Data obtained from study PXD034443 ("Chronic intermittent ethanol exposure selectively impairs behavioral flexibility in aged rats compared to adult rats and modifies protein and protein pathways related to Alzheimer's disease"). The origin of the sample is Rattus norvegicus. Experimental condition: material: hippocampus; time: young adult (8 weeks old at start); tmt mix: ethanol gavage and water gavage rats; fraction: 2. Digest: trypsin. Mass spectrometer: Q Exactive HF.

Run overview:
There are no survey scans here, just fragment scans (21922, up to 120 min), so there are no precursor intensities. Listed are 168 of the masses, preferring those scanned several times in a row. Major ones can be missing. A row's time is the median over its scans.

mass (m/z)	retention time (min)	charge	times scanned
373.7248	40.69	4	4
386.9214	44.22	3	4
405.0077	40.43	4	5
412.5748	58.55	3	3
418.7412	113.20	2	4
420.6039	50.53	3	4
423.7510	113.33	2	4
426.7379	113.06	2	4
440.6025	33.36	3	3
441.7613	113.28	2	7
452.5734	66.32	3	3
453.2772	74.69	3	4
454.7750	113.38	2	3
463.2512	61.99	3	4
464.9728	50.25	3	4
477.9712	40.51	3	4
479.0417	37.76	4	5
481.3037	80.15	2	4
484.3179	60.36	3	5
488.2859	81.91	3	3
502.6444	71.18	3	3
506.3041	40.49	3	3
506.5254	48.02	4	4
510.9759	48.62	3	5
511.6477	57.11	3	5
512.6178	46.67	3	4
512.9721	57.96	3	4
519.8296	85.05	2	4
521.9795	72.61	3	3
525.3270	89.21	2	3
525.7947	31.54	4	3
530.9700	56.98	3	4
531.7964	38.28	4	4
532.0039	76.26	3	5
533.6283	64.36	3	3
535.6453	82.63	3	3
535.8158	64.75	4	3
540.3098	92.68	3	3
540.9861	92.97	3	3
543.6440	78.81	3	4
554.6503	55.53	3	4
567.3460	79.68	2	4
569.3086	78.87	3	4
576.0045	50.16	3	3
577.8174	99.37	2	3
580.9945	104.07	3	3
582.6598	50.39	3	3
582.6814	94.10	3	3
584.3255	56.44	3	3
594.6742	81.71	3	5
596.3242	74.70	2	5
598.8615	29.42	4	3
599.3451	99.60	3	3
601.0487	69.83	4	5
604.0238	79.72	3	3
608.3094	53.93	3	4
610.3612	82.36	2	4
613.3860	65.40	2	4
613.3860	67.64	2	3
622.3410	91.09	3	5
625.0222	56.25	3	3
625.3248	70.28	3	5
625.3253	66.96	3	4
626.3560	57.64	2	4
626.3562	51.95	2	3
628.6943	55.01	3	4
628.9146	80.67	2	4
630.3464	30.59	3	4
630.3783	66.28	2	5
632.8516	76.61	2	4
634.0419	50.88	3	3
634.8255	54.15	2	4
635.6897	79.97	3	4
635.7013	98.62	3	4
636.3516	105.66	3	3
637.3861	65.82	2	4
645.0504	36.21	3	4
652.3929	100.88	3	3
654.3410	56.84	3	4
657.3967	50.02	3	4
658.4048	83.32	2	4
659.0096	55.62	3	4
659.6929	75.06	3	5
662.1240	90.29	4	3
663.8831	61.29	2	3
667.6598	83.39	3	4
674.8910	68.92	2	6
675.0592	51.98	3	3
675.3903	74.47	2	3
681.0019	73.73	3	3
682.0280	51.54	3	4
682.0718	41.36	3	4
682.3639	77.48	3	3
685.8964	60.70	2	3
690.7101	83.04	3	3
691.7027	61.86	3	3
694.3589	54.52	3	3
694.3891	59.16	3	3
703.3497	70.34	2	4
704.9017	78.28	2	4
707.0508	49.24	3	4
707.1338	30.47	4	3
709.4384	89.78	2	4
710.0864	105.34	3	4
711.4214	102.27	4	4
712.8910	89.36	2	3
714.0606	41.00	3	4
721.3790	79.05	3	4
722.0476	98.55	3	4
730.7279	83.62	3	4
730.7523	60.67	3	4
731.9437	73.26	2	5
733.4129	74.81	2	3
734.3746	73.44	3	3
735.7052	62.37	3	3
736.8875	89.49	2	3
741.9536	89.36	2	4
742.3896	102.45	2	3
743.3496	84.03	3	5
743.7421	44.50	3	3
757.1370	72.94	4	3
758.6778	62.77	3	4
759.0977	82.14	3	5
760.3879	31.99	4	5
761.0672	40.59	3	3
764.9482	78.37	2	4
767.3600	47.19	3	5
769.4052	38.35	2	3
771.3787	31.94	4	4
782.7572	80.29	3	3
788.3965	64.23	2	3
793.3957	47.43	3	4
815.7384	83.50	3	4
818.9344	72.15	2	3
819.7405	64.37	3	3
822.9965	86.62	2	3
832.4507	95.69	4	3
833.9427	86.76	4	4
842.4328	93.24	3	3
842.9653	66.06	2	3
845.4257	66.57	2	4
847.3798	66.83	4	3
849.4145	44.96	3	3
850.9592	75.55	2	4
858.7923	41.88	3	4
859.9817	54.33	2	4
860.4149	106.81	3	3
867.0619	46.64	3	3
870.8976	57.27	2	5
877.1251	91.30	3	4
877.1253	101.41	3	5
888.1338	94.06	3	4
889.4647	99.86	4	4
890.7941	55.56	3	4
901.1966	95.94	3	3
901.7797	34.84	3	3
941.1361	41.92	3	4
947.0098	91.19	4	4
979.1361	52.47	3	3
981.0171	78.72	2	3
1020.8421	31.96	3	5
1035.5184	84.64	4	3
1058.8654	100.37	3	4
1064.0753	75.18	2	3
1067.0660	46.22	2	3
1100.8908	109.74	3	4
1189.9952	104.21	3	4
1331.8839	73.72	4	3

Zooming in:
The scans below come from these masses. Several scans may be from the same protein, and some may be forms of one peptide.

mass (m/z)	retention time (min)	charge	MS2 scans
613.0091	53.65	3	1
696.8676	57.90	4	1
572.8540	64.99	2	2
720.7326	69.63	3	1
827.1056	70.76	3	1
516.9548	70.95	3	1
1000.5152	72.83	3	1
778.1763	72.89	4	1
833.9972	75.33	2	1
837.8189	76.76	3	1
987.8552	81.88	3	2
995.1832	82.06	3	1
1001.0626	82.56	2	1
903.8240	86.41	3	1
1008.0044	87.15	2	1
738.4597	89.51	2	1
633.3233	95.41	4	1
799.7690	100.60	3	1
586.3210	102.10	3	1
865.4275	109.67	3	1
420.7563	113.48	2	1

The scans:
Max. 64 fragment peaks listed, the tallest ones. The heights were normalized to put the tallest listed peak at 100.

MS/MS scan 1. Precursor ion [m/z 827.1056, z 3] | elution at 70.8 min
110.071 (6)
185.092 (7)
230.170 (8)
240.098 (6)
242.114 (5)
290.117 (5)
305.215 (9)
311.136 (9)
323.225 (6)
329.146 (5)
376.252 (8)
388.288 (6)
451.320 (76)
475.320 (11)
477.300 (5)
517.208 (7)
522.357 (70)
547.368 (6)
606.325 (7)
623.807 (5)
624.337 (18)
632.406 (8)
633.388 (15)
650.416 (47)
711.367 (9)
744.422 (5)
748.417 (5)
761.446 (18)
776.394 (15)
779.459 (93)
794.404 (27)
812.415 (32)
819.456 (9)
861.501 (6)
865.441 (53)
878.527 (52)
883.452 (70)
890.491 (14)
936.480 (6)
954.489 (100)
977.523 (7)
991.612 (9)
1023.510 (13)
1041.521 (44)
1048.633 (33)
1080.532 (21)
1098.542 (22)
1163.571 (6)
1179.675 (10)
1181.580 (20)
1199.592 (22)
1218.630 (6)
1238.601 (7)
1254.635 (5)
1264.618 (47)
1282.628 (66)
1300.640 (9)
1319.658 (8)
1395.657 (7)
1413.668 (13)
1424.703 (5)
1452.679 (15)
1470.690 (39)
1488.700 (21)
Peptide: [TMTpro]-ATM[Oxidation]STAASGTTMGLVEQAK[TMTpro], confident, 99%
Labelled peaks: int(TMG) at 290.117; whole tag at 305.215; int(EQA-H2O) at 311.136; int(EQA) at 329.146; b1 at 376.252; y1 at 451.320; b2 at 477.300; y2 at 522.357; b3-H2O at 606.325; b3 at 624.337; y3-H2O at 632.406; y3-NH3 at 633.388; y3 at 650.416; b4 at 711.367; b5-CH4SO at 748.417; y4-H2O at 761.446; y4 at 779.459; b5-H2O at 794.404; b5 at 812.415; b6-CH4SO at 819.456; y5-NH3 at 861.501; b6-H2O at 865.441; y5 at 878.527; b6 at 883.452; b7-CH4SO at 890.491; b7-H2O at 936.480; b7 at 954.489; b8-CH4SO at 977.523; y6 at 991.612; b8-H2O at 1023.510; b8 at 1041.521; y7 at 1048.633; b9-H2O at 1080.532; b9 at 1098.542; y8 at 1179.675; b10-H2O at 1181.580; b10 at 1199.592; b11-H2O at 1282.628; b11 at 1300.640; b12-H2O at 1413.668; b13-CH4SO at 1424.703; b13-H2O at 1470.690; b13 at 1488.700

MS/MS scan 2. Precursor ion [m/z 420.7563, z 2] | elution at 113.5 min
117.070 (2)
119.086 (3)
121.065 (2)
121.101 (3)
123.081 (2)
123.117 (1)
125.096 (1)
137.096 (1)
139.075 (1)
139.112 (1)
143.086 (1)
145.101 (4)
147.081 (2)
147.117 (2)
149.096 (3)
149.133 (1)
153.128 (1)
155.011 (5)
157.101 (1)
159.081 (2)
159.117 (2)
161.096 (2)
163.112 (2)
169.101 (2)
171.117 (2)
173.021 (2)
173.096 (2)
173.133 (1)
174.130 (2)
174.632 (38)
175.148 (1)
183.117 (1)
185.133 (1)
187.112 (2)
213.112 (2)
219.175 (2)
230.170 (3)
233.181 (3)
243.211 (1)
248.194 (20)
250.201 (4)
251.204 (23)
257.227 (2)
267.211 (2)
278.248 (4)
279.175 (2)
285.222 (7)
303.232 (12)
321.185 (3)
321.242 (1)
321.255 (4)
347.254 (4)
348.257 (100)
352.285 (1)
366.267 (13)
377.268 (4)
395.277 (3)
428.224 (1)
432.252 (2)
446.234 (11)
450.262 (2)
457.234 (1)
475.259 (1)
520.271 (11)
Peptide: unknown

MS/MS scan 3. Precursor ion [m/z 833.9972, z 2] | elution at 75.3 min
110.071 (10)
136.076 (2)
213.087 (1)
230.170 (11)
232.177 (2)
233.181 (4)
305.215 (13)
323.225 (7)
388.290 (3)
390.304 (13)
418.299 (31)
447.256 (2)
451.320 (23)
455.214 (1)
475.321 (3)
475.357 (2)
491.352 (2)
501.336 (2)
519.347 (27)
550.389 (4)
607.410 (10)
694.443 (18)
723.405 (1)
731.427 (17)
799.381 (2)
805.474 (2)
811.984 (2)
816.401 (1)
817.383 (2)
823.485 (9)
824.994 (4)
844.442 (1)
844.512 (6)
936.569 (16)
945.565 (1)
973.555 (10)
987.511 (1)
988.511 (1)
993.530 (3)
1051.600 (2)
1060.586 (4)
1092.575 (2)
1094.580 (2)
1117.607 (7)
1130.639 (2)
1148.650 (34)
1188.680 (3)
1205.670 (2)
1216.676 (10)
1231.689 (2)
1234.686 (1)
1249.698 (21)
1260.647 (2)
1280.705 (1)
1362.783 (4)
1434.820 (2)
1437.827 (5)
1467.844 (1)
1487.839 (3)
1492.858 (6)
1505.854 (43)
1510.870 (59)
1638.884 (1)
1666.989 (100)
Peptide: [TMTpro]-ITPDLESGVK[TMTpro], confident, 99%
Labelled peaks: int(PD) at 213.087; whole tag at 305.215; a1 at 390.304; b1 at 418.299; y1 at 451.320; int(PDLE) at 455.214; a2 at 491.352; b2-H2O at 501.336; b2 at 519.347; y2 at 550.389; y3 at 607.410; y4 at 694.443; b4 at 731.427; y5-H2O at 805.474; y5 at 823.485; precursor-H2O++ at 824.994; b5 at 844.512; y6 at 936.569; a6 at 945.565; b6 at 973.555; y7 at 1051.600; b7 at 1060.586; b8 at 1117.607; y8-H2O at 1130.639; y8 at 1148.650; a9 at 1188.680; b9 at 1216.676; y9-H2O at 1231.689; y9 at 1249.698; precursor at 1666.989

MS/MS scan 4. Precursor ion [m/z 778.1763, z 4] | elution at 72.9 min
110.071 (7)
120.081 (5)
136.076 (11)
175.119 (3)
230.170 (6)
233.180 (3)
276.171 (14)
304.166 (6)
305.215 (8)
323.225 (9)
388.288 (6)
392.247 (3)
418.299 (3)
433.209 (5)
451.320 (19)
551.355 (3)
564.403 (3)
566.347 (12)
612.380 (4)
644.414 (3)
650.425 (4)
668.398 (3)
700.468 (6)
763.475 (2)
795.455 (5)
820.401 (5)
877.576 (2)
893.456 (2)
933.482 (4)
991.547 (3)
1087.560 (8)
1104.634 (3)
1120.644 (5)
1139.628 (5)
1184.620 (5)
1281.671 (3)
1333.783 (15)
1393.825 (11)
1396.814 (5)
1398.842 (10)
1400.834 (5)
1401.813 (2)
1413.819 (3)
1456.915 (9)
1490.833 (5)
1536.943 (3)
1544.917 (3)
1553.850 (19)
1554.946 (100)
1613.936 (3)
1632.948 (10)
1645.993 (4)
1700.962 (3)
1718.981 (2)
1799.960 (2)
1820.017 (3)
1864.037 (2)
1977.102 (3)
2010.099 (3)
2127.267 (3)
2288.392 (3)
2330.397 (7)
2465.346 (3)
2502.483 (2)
Peptide: [TMTpro]-SPSEDLPGIK[TMTpro]PPPPPPPLAQGHDR at M+2, fairly confident, 90%
Labelled peaks: imm(H) at 110.071; y1 at 175.119; whole tag at 305.215; b1 at 392.247; b5 at 820.401; y8 at 893.456; b6 at 933.482; b8 at 1087.560; y11 at 1184.620; y12 at 1281.671; b10 at 1632.948

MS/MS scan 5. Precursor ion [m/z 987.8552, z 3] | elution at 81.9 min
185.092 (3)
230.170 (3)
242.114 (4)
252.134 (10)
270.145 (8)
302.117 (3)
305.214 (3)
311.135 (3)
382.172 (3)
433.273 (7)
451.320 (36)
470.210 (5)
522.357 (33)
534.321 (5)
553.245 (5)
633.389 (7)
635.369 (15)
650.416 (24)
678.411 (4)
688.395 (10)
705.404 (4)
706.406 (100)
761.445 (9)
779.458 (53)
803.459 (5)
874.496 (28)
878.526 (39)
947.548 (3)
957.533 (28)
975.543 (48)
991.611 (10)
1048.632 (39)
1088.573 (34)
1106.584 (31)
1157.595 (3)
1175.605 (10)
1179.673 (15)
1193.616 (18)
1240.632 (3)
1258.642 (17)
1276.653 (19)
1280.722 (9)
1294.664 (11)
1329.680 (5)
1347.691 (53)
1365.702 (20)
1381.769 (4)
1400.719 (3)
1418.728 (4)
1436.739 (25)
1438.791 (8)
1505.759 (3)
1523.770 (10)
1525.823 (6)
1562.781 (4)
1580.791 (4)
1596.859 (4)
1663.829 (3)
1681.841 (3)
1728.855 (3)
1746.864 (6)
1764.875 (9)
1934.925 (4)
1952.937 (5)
Against scan 1, this peptide measures about 482.25 Da heavier. The peaks in common include scan 1's y1, y2, y3, y4, y5, y6, y7 and y8. Shifted by that mass: scan 1's b3 to 1106.584 (b8 here), b4 to 1193.616 (b9 here), b5 to 1294.664 (b10 here), b6 to 1365.702 (b11 here), b7 to 1436.739 (b12 here).
Peptide: [TMTpro]-QTTAPATMSTAASGTTMGLVEQAK[TMTpro], confident, 99%
Labelled peaks: int(TAP-H2O) at 252.134; int(TAP) at 270.145; whole tag at 305.214; b1 at 433.273; y1 at 451.320; y2 at 522.357; b2 at 534.321; y3-NH3 at 633.389; b3 at 635.369; y3 at 650.416; a4 at 678.411; b4-H2O at 688.395; b4 at 706.406; y4-H2O at 761.445; y4 at 779.458; b5 at 803.459; b6 at 874.496; y5 at 878.526; a7 at 947.548; b7-H2O at 957.533; b7 at 975.543; y6 at 991.611; y7 at 1048.632; b8-H2O at 1088.573; b8 at 1106.584; b9-H2O at 1175.605; y8 at 1179.673; b9 at 1193.616; b10-H2O at 1276.653; y9 at 1280.722; b10 at 1294.664; b11-H2O at 1347.691; b11 at 1365.702; y10 at 1381.769; b12-H2O at 1418.728; b12 at 1436.739; y11 at 1438.791; b13-H2O at 1505.759; b13 at 1523.770; y12 at 1525.823; b14-H2O at 1562.781; b14 at 1580.791; y13 at 1596.859; b15-H2O at 1663.829; b15 at 1681.841; b16-H2O at 1764.875; b18-H2O at 1952.937

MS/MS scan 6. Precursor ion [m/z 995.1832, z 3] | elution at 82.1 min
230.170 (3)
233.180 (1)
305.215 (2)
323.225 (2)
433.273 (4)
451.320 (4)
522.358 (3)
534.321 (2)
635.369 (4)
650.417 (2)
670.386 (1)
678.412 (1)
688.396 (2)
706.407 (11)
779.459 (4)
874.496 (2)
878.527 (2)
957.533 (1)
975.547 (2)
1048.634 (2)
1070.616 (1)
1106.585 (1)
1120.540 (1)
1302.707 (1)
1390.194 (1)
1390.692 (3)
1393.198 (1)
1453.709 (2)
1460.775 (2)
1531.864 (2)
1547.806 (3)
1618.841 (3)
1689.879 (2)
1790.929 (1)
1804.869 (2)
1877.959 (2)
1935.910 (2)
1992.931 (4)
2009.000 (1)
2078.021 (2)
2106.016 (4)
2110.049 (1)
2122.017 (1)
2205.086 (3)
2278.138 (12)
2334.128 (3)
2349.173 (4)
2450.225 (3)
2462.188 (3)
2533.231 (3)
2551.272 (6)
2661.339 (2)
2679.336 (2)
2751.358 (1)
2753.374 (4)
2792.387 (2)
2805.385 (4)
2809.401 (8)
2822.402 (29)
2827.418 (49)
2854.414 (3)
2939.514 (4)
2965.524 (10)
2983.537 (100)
Peptide: none found

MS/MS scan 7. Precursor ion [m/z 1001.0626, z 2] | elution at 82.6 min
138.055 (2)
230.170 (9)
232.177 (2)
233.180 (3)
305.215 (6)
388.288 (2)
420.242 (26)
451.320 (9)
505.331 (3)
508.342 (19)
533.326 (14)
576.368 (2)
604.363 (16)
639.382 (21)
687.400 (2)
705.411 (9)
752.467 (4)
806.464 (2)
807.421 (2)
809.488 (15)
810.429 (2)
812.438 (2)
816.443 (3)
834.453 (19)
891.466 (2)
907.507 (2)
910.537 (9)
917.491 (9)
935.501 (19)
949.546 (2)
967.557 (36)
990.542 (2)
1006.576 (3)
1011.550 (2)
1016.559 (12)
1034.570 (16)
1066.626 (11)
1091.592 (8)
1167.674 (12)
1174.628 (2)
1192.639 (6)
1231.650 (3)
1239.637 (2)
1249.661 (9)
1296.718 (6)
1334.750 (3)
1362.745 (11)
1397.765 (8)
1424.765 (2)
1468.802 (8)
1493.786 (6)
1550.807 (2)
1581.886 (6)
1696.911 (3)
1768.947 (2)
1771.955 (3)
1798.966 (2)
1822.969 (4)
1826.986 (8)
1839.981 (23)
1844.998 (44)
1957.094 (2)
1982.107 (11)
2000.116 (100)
Peptide: [TMTpro]-DIATETVGTGIMGK[TMTpro], confident, 99%
Labelled peaks: whole tag at 305.215; b1 at 420.242; y1 at 451.320; a2 at 505.331; y2 at 508.342; b2 at 533.326; a3 at 576.368; b3 at 604.363; y3 at 639.382; b4-H2O at 687.400; b4 at 705.411; y4 at 752.467; a5 at 806.464; y5 at 809.488; b5-H2O at 816.443; b5 at 834.453; a6 at 907.507; y6 at 910.537; b6-H2O at 917.491; b6 at 935.501; y7-H2O at 949.546; y7 at 967.557; a7 at 1006.576; b7-H2O at 1016.559; b7 at 1034.570; y8 at 1066.626; b8 at 1091.592; y9 at 1167.674; b9-H2O at 1174.628; b9 at 1192.639; b10-H2O at 1231.650; b10 at 1249.661; y10 at 1296.718; a11 at 1334.750; b11 at 1362.745; y11 at 1397.765; y12 at 1468.802; b12 at 1493.786; b13 at 1550.807; y13 at 1581.886

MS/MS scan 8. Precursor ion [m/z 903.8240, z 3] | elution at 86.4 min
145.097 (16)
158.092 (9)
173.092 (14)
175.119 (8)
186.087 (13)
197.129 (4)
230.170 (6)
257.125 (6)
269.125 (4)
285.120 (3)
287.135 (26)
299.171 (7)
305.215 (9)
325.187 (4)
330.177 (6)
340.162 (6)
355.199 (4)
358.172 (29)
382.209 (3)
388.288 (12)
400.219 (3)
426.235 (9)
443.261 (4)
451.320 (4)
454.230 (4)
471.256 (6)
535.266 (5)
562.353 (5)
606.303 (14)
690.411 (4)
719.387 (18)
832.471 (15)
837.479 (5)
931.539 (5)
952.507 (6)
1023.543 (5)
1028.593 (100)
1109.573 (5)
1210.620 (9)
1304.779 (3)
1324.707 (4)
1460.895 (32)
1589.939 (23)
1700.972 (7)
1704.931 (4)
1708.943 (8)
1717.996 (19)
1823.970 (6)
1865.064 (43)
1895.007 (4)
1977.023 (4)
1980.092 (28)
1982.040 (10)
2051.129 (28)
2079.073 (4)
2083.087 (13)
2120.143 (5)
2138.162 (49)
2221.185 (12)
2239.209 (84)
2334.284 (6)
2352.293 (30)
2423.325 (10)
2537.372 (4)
Peptide: TANALTSADFQEK[TMTpro]PVIIASC[Carbamidomethyl]LR, confident, 99%
Labelled peaks: a2 at 145.097; y1-NH3 at 158.092; b2 at 173.092; y1 at 175.119; int(AN) at 186.087; int(PV) at 197.129; int(ANA) at 257.125; b3-H2O at 269.125; b3 at 287.135; int(NAL) at 299.171; whole tag at 305.215; a4 at 330.177; b4-H2O at 340.162; b4 at 358.172; int(NALT) at 400.219; a5 at 443.261; b5-NH3 at 454.230; b5 at 471.256; y4 at 535.266; int(EK[TMTpro]) at 562.353; y5 at 606.303; int(QEK[TMTpro]) at 690.411; y6 at 719.387; y7 at 832.471; int(FQEK[TMTpro]) at 837.479; y8 at 931.539; y9 at 1028.593; y10 at 1460.895; y11 at 1589.939; y12-NH3 at 1700.972; y12 at 1717.996; y13 at 1865.064; y14 at 1980.092; y15 at 2051.129; y16-H2O at 2120.143; y16 at 2138.162; y17-H2O at 2221.185; y17 at 2239.209; y18-H2O at 2334.284; y18 at 2352.293; y19 at 2423.325; y20 at 2537.372

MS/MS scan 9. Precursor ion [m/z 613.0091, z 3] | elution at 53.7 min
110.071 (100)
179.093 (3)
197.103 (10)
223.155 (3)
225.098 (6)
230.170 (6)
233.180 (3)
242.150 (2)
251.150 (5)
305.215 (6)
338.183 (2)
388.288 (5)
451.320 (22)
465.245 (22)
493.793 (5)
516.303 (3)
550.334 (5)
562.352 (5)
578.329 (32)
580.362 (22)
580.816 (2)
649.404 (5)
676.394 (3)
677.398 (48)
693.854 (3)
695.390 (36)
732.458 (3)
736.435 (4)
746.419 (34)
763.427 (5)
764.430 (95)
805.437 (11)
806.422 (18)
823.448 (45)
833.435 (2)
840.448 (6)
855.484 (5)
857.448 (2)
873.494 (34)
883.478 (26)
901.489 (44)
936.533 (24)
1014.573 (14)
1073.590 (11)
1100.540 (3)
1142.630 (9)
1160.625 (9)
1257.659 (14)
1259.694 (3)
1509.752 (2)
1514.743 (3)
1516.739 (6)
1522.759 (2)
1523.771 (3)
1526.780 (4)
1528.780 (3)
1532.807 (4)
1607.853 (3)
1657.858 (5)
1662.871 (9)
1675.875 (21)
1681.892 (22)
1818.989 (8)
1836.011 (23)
Peptide: [TMTpro]-C[Carbamidomethyl]LEEPARPEK[TMTpro], confident, 99%
Labelled peaks: whole tag at 305.215; y1 at 451.320; b1 at 465.245; a2 at 550.334; y2-H2O at 562.352; b2 at 578.329; y2 at 580.362; b9++ at 693.854; b8 at 1257.659; y8 at 1259.694

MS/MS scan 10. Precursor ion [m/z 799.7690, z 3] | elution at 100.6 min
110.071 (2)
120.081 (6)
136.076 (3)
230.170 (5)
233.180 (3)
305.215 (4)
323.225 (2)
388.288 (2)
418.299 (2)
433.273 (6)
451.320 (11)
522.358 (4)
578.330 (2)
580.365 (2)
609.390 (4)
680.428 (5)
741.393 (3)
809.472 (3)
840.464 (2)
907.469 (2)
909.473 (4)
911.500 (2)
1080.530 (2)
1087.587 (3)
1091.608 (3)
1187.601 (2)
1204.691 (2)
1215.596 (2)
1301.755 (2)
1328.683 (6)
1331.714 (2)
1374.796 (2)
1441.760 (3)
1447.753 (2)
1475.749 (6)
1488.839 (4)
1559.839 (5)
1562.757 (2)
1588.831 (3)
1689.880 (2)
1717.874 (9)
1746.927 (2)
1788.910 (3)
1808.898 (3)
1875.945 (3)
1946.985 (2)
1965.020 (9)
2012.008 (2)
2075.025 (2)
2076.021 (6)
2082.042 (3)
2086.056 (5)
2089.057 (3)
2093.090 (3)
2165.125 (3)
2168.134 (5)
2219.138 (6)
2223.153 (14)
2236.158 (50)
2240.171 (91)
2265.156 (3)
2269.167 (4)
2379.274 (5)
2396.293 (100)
Peptide: no confident match

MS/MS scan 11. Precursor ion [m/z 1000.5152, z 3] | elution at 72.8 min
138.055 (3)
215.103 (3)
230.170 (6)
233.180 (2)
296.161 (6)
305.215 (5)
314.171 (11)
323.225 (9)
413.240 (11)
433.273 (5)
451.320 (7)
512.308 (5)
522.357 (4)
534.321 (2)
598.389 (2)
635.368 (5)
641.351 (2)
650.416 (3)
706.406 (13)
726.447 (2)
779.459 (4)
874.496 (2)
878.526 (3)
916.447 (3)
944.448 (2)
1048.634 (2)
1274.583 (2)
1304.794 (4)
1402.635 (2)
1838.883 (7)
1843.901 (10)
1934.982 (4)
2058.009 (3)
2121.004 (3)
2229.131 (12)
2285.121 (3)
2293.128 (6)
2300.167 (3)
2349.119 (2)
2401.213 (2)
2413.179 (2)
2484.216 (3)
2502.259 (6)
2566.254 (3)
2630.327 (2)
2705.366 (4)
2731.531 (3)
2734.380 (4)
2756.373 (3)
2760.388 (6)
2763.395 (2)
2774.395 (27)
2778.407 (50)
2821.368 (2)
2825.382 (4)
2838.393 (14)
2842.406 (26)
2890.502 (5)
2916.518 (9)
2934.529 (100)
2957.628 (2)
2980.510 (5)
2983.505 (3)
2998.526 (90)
Peptide: no confident match

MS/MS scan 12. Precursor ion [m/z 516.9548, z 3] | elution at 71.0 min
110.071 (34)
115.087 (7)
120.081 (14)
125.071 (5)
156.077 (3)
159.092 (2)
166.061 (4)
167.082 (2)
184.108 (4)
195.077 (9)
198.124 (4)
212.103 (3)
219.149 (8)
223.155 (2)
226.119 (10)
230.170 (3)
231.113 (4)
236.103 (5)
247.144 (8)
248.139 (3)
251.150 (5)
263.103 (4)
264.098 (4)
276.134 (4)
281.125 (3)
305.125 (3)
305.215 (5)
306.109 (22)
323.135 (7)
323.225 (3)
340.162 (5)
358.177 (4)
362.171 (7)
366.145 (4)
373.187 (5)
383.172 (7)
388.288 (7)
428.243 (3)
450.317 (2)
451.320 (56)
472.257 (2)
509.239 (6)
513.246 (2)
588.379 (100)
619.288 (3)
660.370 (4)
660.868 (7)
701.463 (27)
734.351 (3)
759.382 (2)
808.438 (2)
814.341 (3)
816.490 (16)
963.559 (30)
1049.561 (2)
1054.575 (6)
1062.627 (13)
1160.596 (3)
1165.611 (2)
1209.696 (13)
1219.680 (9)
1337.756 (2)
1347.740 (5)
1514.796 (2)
Peptide: NPQFVFDIHK[TMTpro], confident, 99%
Labelled peaks: imm(H) at 110.071; imm(F) at 120.081; a2 at 184.108; b2-NH3 at 195.077; int(PQ-CO) at 198.124; b2 at 212.103; int(FV-CO) at 219.149; int(IH-CO) at 223.155; int(PQ) at 226.119; int(FV) at 247.144; int(QF-CO) at 248.139; int(IH) at 251.150; int(FD) at 263.103; int(QF) at 276.134; whole tag at 305.215; b3-NH3 at 323.135; b3 at 340.162; int(VFD) at 362.171; int(PQF) at 373.187; y1 at 451.320; int(PQFV) at 472.257; int(FVFD) at 509.239; int(FDIH) at 513.246; y2 at 588.379; y8-H2O++ at 660.370; y8-NH3++ at 660.868; y3 at 701.463; int(PQFVFD) at 734.351; y4 at 816.490; y5 at 963.559; y6 at 1062.627; y7 at 1209.696; y8 at 1337.756

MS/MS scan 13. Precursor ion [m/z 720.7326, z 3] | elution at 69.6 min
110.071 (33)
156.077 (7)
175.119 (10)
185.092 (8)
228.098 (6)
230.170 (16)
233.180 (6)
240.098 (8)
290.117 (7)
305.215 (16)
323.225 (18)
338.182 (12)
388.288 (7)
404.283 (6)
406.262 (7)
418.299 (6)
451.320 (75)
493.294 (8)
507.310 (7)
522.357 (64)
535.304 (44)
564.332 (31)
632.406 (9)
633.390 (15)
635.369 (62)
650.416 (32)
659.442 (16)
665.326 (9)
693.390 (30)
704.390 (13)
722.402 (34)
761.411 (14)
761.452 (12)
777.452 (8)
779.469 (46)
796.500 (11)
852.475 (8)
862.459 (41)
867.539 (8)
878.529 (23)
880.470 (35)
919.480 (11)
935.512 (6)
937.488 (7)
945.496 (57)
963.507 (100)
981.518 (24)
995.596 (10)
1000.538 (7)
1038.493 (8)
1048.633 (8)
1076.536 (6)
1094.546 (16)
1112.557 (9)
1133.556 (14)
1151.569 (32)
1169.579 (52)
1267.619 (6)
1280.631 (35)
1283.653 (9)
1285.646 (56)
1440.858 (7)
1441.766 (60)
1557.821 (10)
Compared with scan 5, the neutral mass is about 801.37 Da lighter. Recurring here: scan 5's y1, y2, y3, y5 and y7. Moved by the same mass: that scan's b10 to 493.294 (b2 here), b11 to 564.332 (b3 here), b12 to 635.369 (b4 here), b13 to 722.402 (b5 here), b15 to 880.470 (b7 here).
Peptide: [TMTpro]-STAASGTTMGLVEQAK[TMTpro], confident, 99%
Labelled peaks: int(TMG) at 290.117; whole tag at 305.215; y1 at 451.320; b2 at 493.294; y2 at 522.357; b3 at 564.332; y3-H2O at 632.406; y3-NH3 at 633.390; b4 at 635.369; y3 at 650.416; b5-H2O at 704.390; b5 at 722.402; b6-H2O at 761.411; y4-H2O at 761.452; a7 at 852.475; b7-H2O at 862.459; y5 at 878.529; b7 at 880.470; b8-H2O at 963.507; b8 at 981.518; y7 at 1048.633; b9-H2O at 1094.546; b9 at 1112.557; b10-H2O at 1151.569; b10 at 1169.579

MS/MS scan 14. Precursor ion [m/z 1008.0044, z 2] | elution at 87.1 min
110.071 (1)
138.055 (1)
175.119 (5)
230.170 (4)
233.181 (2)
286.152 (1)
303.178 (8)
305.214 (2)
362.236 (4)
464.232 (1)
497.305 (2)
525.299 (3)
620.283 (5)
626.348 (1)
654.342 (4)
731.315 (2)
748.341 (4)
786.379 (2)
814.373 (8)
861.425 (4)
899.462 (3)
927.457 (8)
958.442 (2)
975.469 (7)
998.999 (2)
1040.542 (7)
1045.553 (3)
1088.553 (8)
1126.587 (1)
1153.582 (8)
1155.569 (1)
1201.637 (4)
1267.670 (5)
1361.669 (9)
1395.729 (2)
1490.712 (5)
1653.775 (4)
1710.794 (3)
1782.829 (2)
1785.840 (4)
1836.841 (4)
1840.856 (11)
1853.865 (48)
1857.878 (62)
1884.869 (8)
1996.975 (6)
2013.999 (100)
Peptide: [TMTpro]-GYEC[Carbamidomethyl]ILNIQGMEQR, confident, 99%
Labelled peaks: y1 at 175.119; y2-NH3 at 286.152; y2 at 303.178; whole tag at 305.214; b1 at 362.236; a2 at 497.305; b2 at 525.299; y5 at 620.283; a3 at 626.348; b3 at 654.342; y6-NH3 at 731.315; y6 at 748.341; a4 at 786.379; b4 at 814.373; y7 at 861.425; a5 at 899.462; b5 at 927.457; y8-NH3 at 958.442; y8 at 975.469; precursor-H2O++ at 998.999; b6 at 1040.542; y9 at 1088.553; y10 at 1201.637; b8 at 1267.670; y11 at 1361.669; b9 at 1395.729; y12 at 1490.712; y13 at 1653.775

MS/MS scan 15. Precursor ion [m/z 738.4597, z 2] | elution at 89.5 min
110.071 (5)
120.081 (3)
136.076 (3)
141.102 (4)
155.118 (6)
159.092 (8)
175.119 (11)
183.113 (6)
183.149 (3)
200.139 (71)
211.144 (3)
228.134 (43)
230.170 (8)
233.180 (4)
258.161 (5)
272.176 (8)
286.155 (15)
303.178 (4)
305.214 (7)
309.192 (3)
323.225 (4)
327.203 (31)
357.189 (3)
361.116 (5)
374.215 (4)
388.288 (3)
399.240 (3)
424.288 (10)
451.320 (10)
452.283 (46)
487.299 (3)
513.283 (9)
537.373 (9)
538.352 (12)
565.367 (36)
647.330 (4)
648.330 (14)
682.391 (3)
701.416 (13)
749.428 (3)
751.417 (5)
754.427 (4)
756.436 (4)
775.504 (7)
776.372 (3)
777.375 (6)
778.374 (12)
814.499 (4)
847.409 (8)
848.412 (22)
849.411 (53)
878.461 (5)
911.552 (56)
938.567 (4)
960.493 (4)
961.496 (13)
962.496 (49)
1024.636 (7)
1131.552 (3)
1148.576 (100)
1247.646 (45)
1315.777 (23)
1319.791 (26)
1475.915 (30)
Peptide: [TMTpro]-FIPLYSK[TMTpro], confident, 99%
Labelled peaks: imm(F) at 120.081; imm(Y) at 136.076; whole tag at 305.214; y4-NH3++ at 399.240; a1 at 424.288; y1 at 451.320; b1 at 452.283; a2 at 537.373; y2 at 538.352; b2 at 565.367; y3 at 701.416; b4 at 775.504; y4 at 814.499; y5 at 911.552; b5 at 938.567; y6 at 1024.636; precursor at 1475.915

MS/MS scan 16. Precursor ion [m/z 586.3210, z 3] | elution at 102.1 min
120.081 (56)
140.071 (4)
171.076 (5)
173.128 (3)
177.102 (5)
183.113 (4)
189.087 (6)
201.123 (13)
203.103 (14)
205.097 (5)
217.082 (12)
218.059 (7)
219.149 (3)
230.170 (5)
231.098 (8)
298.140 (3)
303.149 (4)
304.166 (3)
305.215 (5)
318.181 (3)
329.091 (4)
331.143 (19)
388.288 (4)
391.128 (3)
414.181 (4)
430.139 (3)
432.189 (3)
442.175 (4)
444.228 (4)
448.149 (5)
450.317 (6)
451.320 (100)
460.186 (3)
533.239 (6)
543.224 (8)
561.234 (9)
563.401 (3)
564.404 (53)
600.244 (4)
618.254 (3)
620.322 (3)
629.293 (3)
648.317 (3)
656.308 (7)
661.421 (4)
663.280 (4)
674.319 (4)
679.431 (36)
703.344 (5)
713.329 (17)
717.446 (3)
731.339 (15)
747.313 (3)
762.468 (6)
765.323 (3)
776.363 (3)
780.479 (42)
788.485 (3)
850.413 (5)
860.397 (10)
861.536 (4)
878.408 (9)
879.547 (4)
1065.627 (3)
Peptide: TEC[Carbamidomethyl]GLLGFVTDLK[TMTpro], confident, 99%
Labelled peaks: imm(F) at 120.081; int(VT-CO) at 173.128; int(GF-CO) at 177.102; int(VT-H2O) at 183.113; int(TD-CO) at 189.087; int(VT) at 201.123; a2 at 203.103; int(GF) at 205.097; int(TD) at 217.082; int(C[Carbamidomethyl]G) at 218.059; b2 at 231.098; int(GFV) at 304.166; whole tag at 305.215; int(LGF) at 318.181; int(C[Carbamidomethyl]GL) at 331.143; b3 at 391.128; b4-H2O at 430.139; int(C[Carbamidomethyl]GLL) at 444.228; b4 at 448.149; y1 at 451.320; int(EC[Carbamidomethyl]GL) at 460.186; a5 at 533.239; b5-H2O at 543.224; b5 at 561.234; y2 at 564.404; b6-H2O at 656.308; y3-H2O at 661.421; b6 at 674.319; y3 at 679.431; a7 at 703.344; b7-H2O at 713.329; b7 at 731.339; y4-H2O at 762.468; y4 at 780.479; a8 at 850.413; b8-H2O at 860.397; y5-H2O at 861.536; b8 at 878.408; y5 at 879.547; y7-H2O at 1065.627

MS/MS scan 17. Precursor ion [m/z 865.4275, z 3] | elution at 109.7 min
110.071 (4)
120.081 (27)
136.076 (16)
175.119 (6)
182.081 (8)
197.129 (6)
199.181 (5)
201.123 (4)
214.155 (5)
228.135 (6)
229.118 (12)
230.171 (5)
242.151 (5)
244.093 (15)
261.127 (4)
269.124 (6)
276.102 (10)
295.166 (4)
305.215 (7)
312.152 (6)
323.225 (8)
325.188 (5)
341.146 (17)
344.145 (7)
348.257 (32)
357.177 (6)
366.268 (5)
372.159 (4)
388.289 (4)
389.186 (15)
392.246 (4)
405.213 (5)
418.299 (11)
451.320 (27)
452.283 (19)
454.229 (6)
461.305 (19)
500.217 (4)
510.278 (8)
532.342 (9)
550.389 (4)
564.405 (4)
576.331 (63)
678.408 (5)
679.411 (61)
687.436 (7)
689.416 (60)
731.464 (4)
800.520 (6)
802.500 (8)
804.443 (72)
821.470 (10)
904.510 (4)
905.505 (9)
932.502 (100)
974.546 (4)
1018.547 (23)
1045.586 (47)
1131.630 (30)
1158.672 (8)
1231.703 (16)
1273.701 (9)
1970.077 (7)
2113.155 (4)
Peptide: [TMTpro]-GVDLDQLLDM[Oxidation]SYEQLMQLY, tentative, 55%; [TMTpro]-GVDLDQLLDMSYEQLM[Oxidation]QLY, tentative, 40%
The peaks do not settle the modification site.
Labelled peaks (top candidate): imm(Y) at 136.076; y1 at 182.081; int(DL-CO) at 201.123; int(QL-CO) at 214.155; int(DL) at 229.118; int(QL) at 242.151; int(DQ) at 244.093; y2 at 295.166; whole tag at 305.215; int(DLD) at 344.145; int(LDQ) at 357.177; y3-H2O at 405.213; b2 at 461.305; b3 at 576.331; b4 at 689.416; b5 at 804.443; a6 at 904.510; b6 at 932.502; b7 at 1045.586; b8 at 1158.672; b9 at 1273.701

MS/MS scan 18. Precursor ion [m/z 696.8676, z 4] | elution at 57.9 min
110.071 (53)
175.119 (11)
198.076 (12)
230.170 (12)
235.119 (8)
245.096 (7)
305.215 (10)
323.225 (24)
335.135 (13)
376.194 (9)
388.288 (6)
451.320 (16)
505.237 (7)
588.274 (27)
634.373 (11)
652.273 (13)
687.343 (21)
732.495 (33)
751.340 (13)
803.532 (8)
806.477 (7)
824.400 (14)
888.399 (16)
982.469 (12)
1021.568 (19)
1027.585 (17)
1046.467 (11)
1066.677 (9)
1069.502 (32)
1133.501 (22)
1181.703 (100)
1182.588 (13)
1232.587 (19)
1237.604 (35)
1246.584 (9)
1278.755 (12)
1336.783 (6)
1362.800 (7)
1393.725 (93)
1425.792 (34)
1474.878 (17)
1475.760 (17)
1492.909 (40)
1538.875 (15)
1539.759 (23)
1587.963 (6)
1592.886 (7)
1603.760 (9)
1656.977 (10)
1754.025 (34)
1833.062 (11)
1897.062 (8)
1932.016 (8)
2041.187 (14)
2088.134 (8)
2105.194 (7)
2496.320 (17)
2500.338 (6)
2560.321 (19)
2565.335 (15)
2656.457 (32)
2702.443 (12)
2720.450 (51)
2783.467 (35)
Peptide: [TMTpro]-TLDK[TMTpro]DPM[Oxidation]LLSGTHVM[Oxidation]EGSGR, confident, 99%
Labelled peaks: imm(H) at 110.071; y1 at 175.119; whole tag at 305.215; y4 at 376.194; y5 at 505.237; y6-CH4SO at 588.274; b3 at 634.373; y6 at 652.273; y7-CH4SO at 687.343; y7 at 751.340; y8-CH4SO at 824.400; y8 at 888.399; y10-CH4SO at 982.469; y10 at 1046.467; b4 at 1066.677; y11-CH4SO at 1069.502; y11 at 1133.501; b5 at 1181.703; y12-CH4SO at 1182.588; y12 at 1246.584; b6 at 1278.755; b7 at 1425.792; b8-CH4SO at 1474.878; b8 at 1538.875; y15-CH4SO at 1539.759; b9-CH4SO at 1587.963; y15 at 1603.760; b12-CH4SO at 1833.062; b12 at 1897.062

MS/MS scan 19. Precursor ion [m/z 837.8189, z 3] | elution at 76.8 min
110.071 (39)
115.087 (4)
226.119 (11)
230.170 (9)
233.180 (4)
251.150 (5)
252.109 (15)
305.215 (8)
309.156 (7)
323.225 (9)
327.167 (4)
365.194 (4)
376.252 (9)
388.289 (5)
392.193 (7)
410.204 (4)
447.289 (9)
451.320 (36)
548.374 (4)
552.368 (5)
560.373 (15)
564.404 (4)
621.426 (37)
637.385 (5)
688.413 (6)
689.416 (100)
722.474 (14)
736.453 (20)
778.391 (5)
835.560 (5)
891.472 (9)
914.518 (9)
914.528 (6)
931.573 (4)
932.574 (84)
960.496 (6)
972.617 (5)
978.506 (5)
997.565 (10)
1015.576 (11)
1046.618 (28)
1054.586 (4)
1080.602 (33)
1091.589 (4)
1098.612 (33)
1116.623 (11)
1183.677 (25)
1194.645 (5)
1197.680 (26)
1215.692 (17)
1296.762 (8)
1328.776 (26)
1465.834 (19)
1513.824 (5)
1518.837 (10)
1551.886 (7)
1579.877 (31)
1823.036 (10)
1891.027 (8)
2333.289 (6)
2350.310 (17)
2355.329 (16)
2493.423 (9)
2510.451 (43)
Peptide: [TMTpro]-AALEPQTTVIHNPVDGIK[TMTpro], confident, 99%
Labelled peaks: imm(H) at 110.071; int(PQ) at 226.119; int(IH) at 251.150; int(HN) at 252.109; whole tag at 305.215; int(PQT-H2O) at 309.156; int(PQT) at 327.167; int(IHN) at 365.194; b1 at 376.252; b2 at 447.289; y1 at 451.320; b3 at 560.373; y2 at 564.404; y3 at 621.426; b4 at 689.416; y4 at 736.453; b6 at 914.528; y6 at 932.574; b7-H2O at 997.565; b7 at 1015.576; y7 at 1046.618; b8-H2O at 1098.612; b8 at 1116.623; y8 at 1183.677; b9-H2O at 1197.680; b9 at 1215.692; y9 at 1296.762; b10 at 1328.776; b11 at 1465.834; a12 at 1551.886; b12 at 1579.877; y14 at 1823.036; b15 at 1891.027

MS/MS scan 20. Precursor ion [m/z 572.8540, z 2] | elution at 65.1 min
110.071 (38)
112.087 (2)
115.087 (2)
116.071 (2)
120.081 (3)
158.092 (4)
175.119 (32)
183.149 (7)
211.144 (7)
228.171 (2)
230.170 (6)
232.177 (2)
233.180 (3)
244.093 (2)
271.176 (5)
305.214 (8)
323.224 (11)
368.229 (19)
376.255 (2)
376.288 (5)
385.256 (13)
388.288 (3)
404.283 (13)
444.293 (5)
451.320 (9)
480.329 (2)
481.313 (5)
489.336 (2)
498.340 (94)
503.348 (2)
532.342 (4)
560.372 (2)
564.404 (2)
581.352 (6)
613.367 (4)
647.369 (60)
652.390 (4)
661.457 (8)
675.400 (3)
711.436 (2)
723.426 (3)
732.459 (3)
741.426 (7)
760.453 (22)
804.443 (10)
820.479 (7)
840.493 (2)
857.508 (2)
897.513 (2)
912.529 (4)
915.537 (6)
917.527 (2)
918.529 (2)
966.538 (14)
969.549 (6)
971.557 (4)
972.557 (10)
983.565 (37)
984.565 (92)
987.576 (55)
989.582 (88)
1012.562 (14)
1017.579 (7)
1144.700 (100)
Peptide: [TMTpro]-VQDLPLR, confident, 99%
Labelled peaks: imm(R-NH3) at 112.087; y1-NH3 at 158.092; y1 at 175.119; y2-NH3 at 271.176; whole tag at 305.214; y3-NH3 at 368.229; a1 at 376.288; y3 at 385.256; b1 at 404.283; y4-H2O at 480.329; y4-NH3 at 481.313; y4 at 498.340; b2 at 532.342; y5 at 613.367; b3 at 647.369; a4 at 732.459; y6 at 741.426; b4 at 760.453; b5 at 857.508; precursor at 1144.700

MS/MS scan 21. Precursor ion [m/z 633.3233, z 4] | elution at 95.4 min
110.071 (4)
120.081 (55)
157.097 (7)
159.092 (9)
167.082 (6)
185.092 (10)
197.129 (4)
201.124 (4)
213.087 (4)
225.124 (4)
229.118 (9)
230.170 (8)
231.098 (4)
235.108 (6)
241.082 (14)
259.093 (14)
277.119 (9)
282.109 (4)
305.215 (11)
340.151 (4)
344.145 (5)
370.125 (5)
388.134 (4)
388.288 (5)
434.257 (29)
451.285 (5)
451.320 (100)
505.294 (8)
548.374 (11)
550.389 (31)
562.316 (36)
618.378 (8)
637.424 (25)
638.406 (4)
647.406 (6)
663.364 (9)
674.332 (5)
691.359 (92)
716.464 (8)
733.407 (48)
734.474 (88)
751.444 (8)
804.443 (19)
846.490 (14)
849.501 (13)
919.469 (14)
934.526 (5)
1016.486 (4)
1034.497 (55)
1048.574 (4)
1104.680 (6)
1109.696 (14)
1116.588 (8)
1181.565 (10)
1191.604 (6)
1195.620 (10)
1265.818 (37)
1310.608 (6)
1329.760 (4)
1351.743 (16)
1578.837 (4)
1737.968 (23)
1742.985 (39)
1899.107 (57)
Peptide: [TMTpro]-EQELDDFEEELDPSVK[TMTpro], confident, 99%
Labelled peaks: imm(F) at 120.081; int(PS-CO) at 157.097; int(PS-H2O) at 167.082; int(PS) at 185.092; int(LD-CO) at 201.124; int(DP) at 213.087; int(LD) at 229.118; int(EE-CO) at 231.098; int(EE-H2O) at 241.082; int(EE) at 259.093; int(FE) at 277.119; whole tag at 305.215; int(LDD) at 344.145; int(EEE-H2O) at 370.125; int(EEE) at 388.134; b1 at 434.257; y1 at 451.320; y2 at 550.389; b2 at 562.316; y3 at 637.424; a3 at 663.364; b3-NH3 at 674.332; b3 at 691.359; y4-H2O at 716.464; y4 at 734.474; b4 at 804.443; y5 at 849.501; b5 at 919.469; b6-H2O at 1016.486; b6 at 1034.497; b7 at 1181.565; b8 at 1310.608
Probably co-isolated: [TMTpro]-EALDISNSISESGGLNWK[TMTpro] (4+, m/z 632.84): b2 at 505.294; b3 at 618.378; b4 at 733.407; y3 at 751.444; b5 at 846.490

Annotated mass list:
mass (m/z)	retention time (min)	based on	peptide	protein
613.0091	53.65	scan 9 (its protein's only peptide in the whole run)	[TMTpro]-C[Carbamidomethyl]LEEPARPEK[TMTpro]	Mreg (rests on one peptide)
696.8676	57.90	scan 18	[TMTpro]-TLDK[TMTpro]DPM[Oxidation]LLSGTHVM[Oxidation]EGSGR	Atp2b4
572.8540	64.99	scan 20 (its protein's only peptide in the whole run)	[TMTpro]-VQDLPLR	Lgi3 (rests on one peptide)
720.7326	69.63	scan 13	[TMTpro]-STAASGTTMGLVEQAK[TMTpro]	Camk2b
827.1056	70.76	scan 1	[TMTpro]-ATM[Oxidation]STAASGTTMGLVEQAK[TMTpro]	Camk2b
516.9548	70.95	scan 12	NPQFVFDIHK[TMTpro]	Plxna4
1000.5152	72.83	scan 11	no label	-
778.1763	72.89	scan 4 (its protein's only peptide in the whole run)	[TMTpro]-SPSEDLPGIK[TMTpro]PPPPPPPLAQGHDR at M+2	Whrn (rests on one peptide)
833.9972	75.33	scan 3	[TMTpro]-ITPDLESGVK[TMTpro]	Plxna4
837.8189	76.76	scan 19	[TMTpro]-AALEPQTTVIHNPVDGIK[TMTpro]	Camk2b
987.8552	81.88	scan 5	[TMTpro]-QTTAPATMSTAASGTTMGLVEQAK[TMTpro]	Camk2b
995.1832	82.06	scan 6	no label	-
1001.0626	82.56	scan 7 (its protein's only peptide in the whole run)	[TMTpro]-DIATETVGTGIMGK[TMTpro]	Ocrl (rests on one peptide)
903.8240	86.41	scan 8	TANALTSADFQEK[TMTpro]PVIIASC[Carbamidomethyl]LR	Abca8a
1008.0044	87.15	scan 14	[TMTpro]-GYEC[Carbamidomethyl]ILNIQGMEQR	Plxna4
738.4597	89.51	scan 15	[TMTpro]-FIPLYSK[TMTpro]	Usp10
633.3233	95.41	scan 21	[TMTpro]-EQELDDFEEELDPSVK[TMTpro]	Abca8a
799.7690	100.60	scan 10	no label	-
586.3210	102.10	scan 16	TEC[Carbamidomethyl]GLLGFVTDLK[TMTpro]	Atp2b4
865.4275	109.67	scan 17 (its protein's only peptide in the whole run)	[TMTpro]-GVDLDQLLDM[Oxidation]SYEQLMQLY (site uncertain)	Rps15 (rests on one peptide)
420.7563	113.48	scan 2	no label	-

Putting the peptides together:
- Scans 1, 5, 13 and 19: 4 peptides of Calcium/calmodulin-dependent protein kinase type II subunit beta (Camk2b, P08413). These scans cover residues 319-342 and 375-392 of its 542 residues.
- Scans 3, 12 and 14: 3 peptides of Plexin-A4 (Plxna4, D3ZES7). These scans cover residues 735-748, 1640-1649 and 1753-1762 of its 1893 residues.
- Scans 8 and 21: 2 peptides of ATP-binding cassette, subfamily A (ABC1), member 8a (Abca8a, D3ZCF8). These scans cover residues 1268-1289 and 1600-1615 of its 1624 residues.
- Scans 16 and 18: 2 peptides of Plasma membrane calcium-transporting ATPase 4 (Atp2b4, Q64542). These scans cover residues 249-268 and 535-547 of its 1203 residues.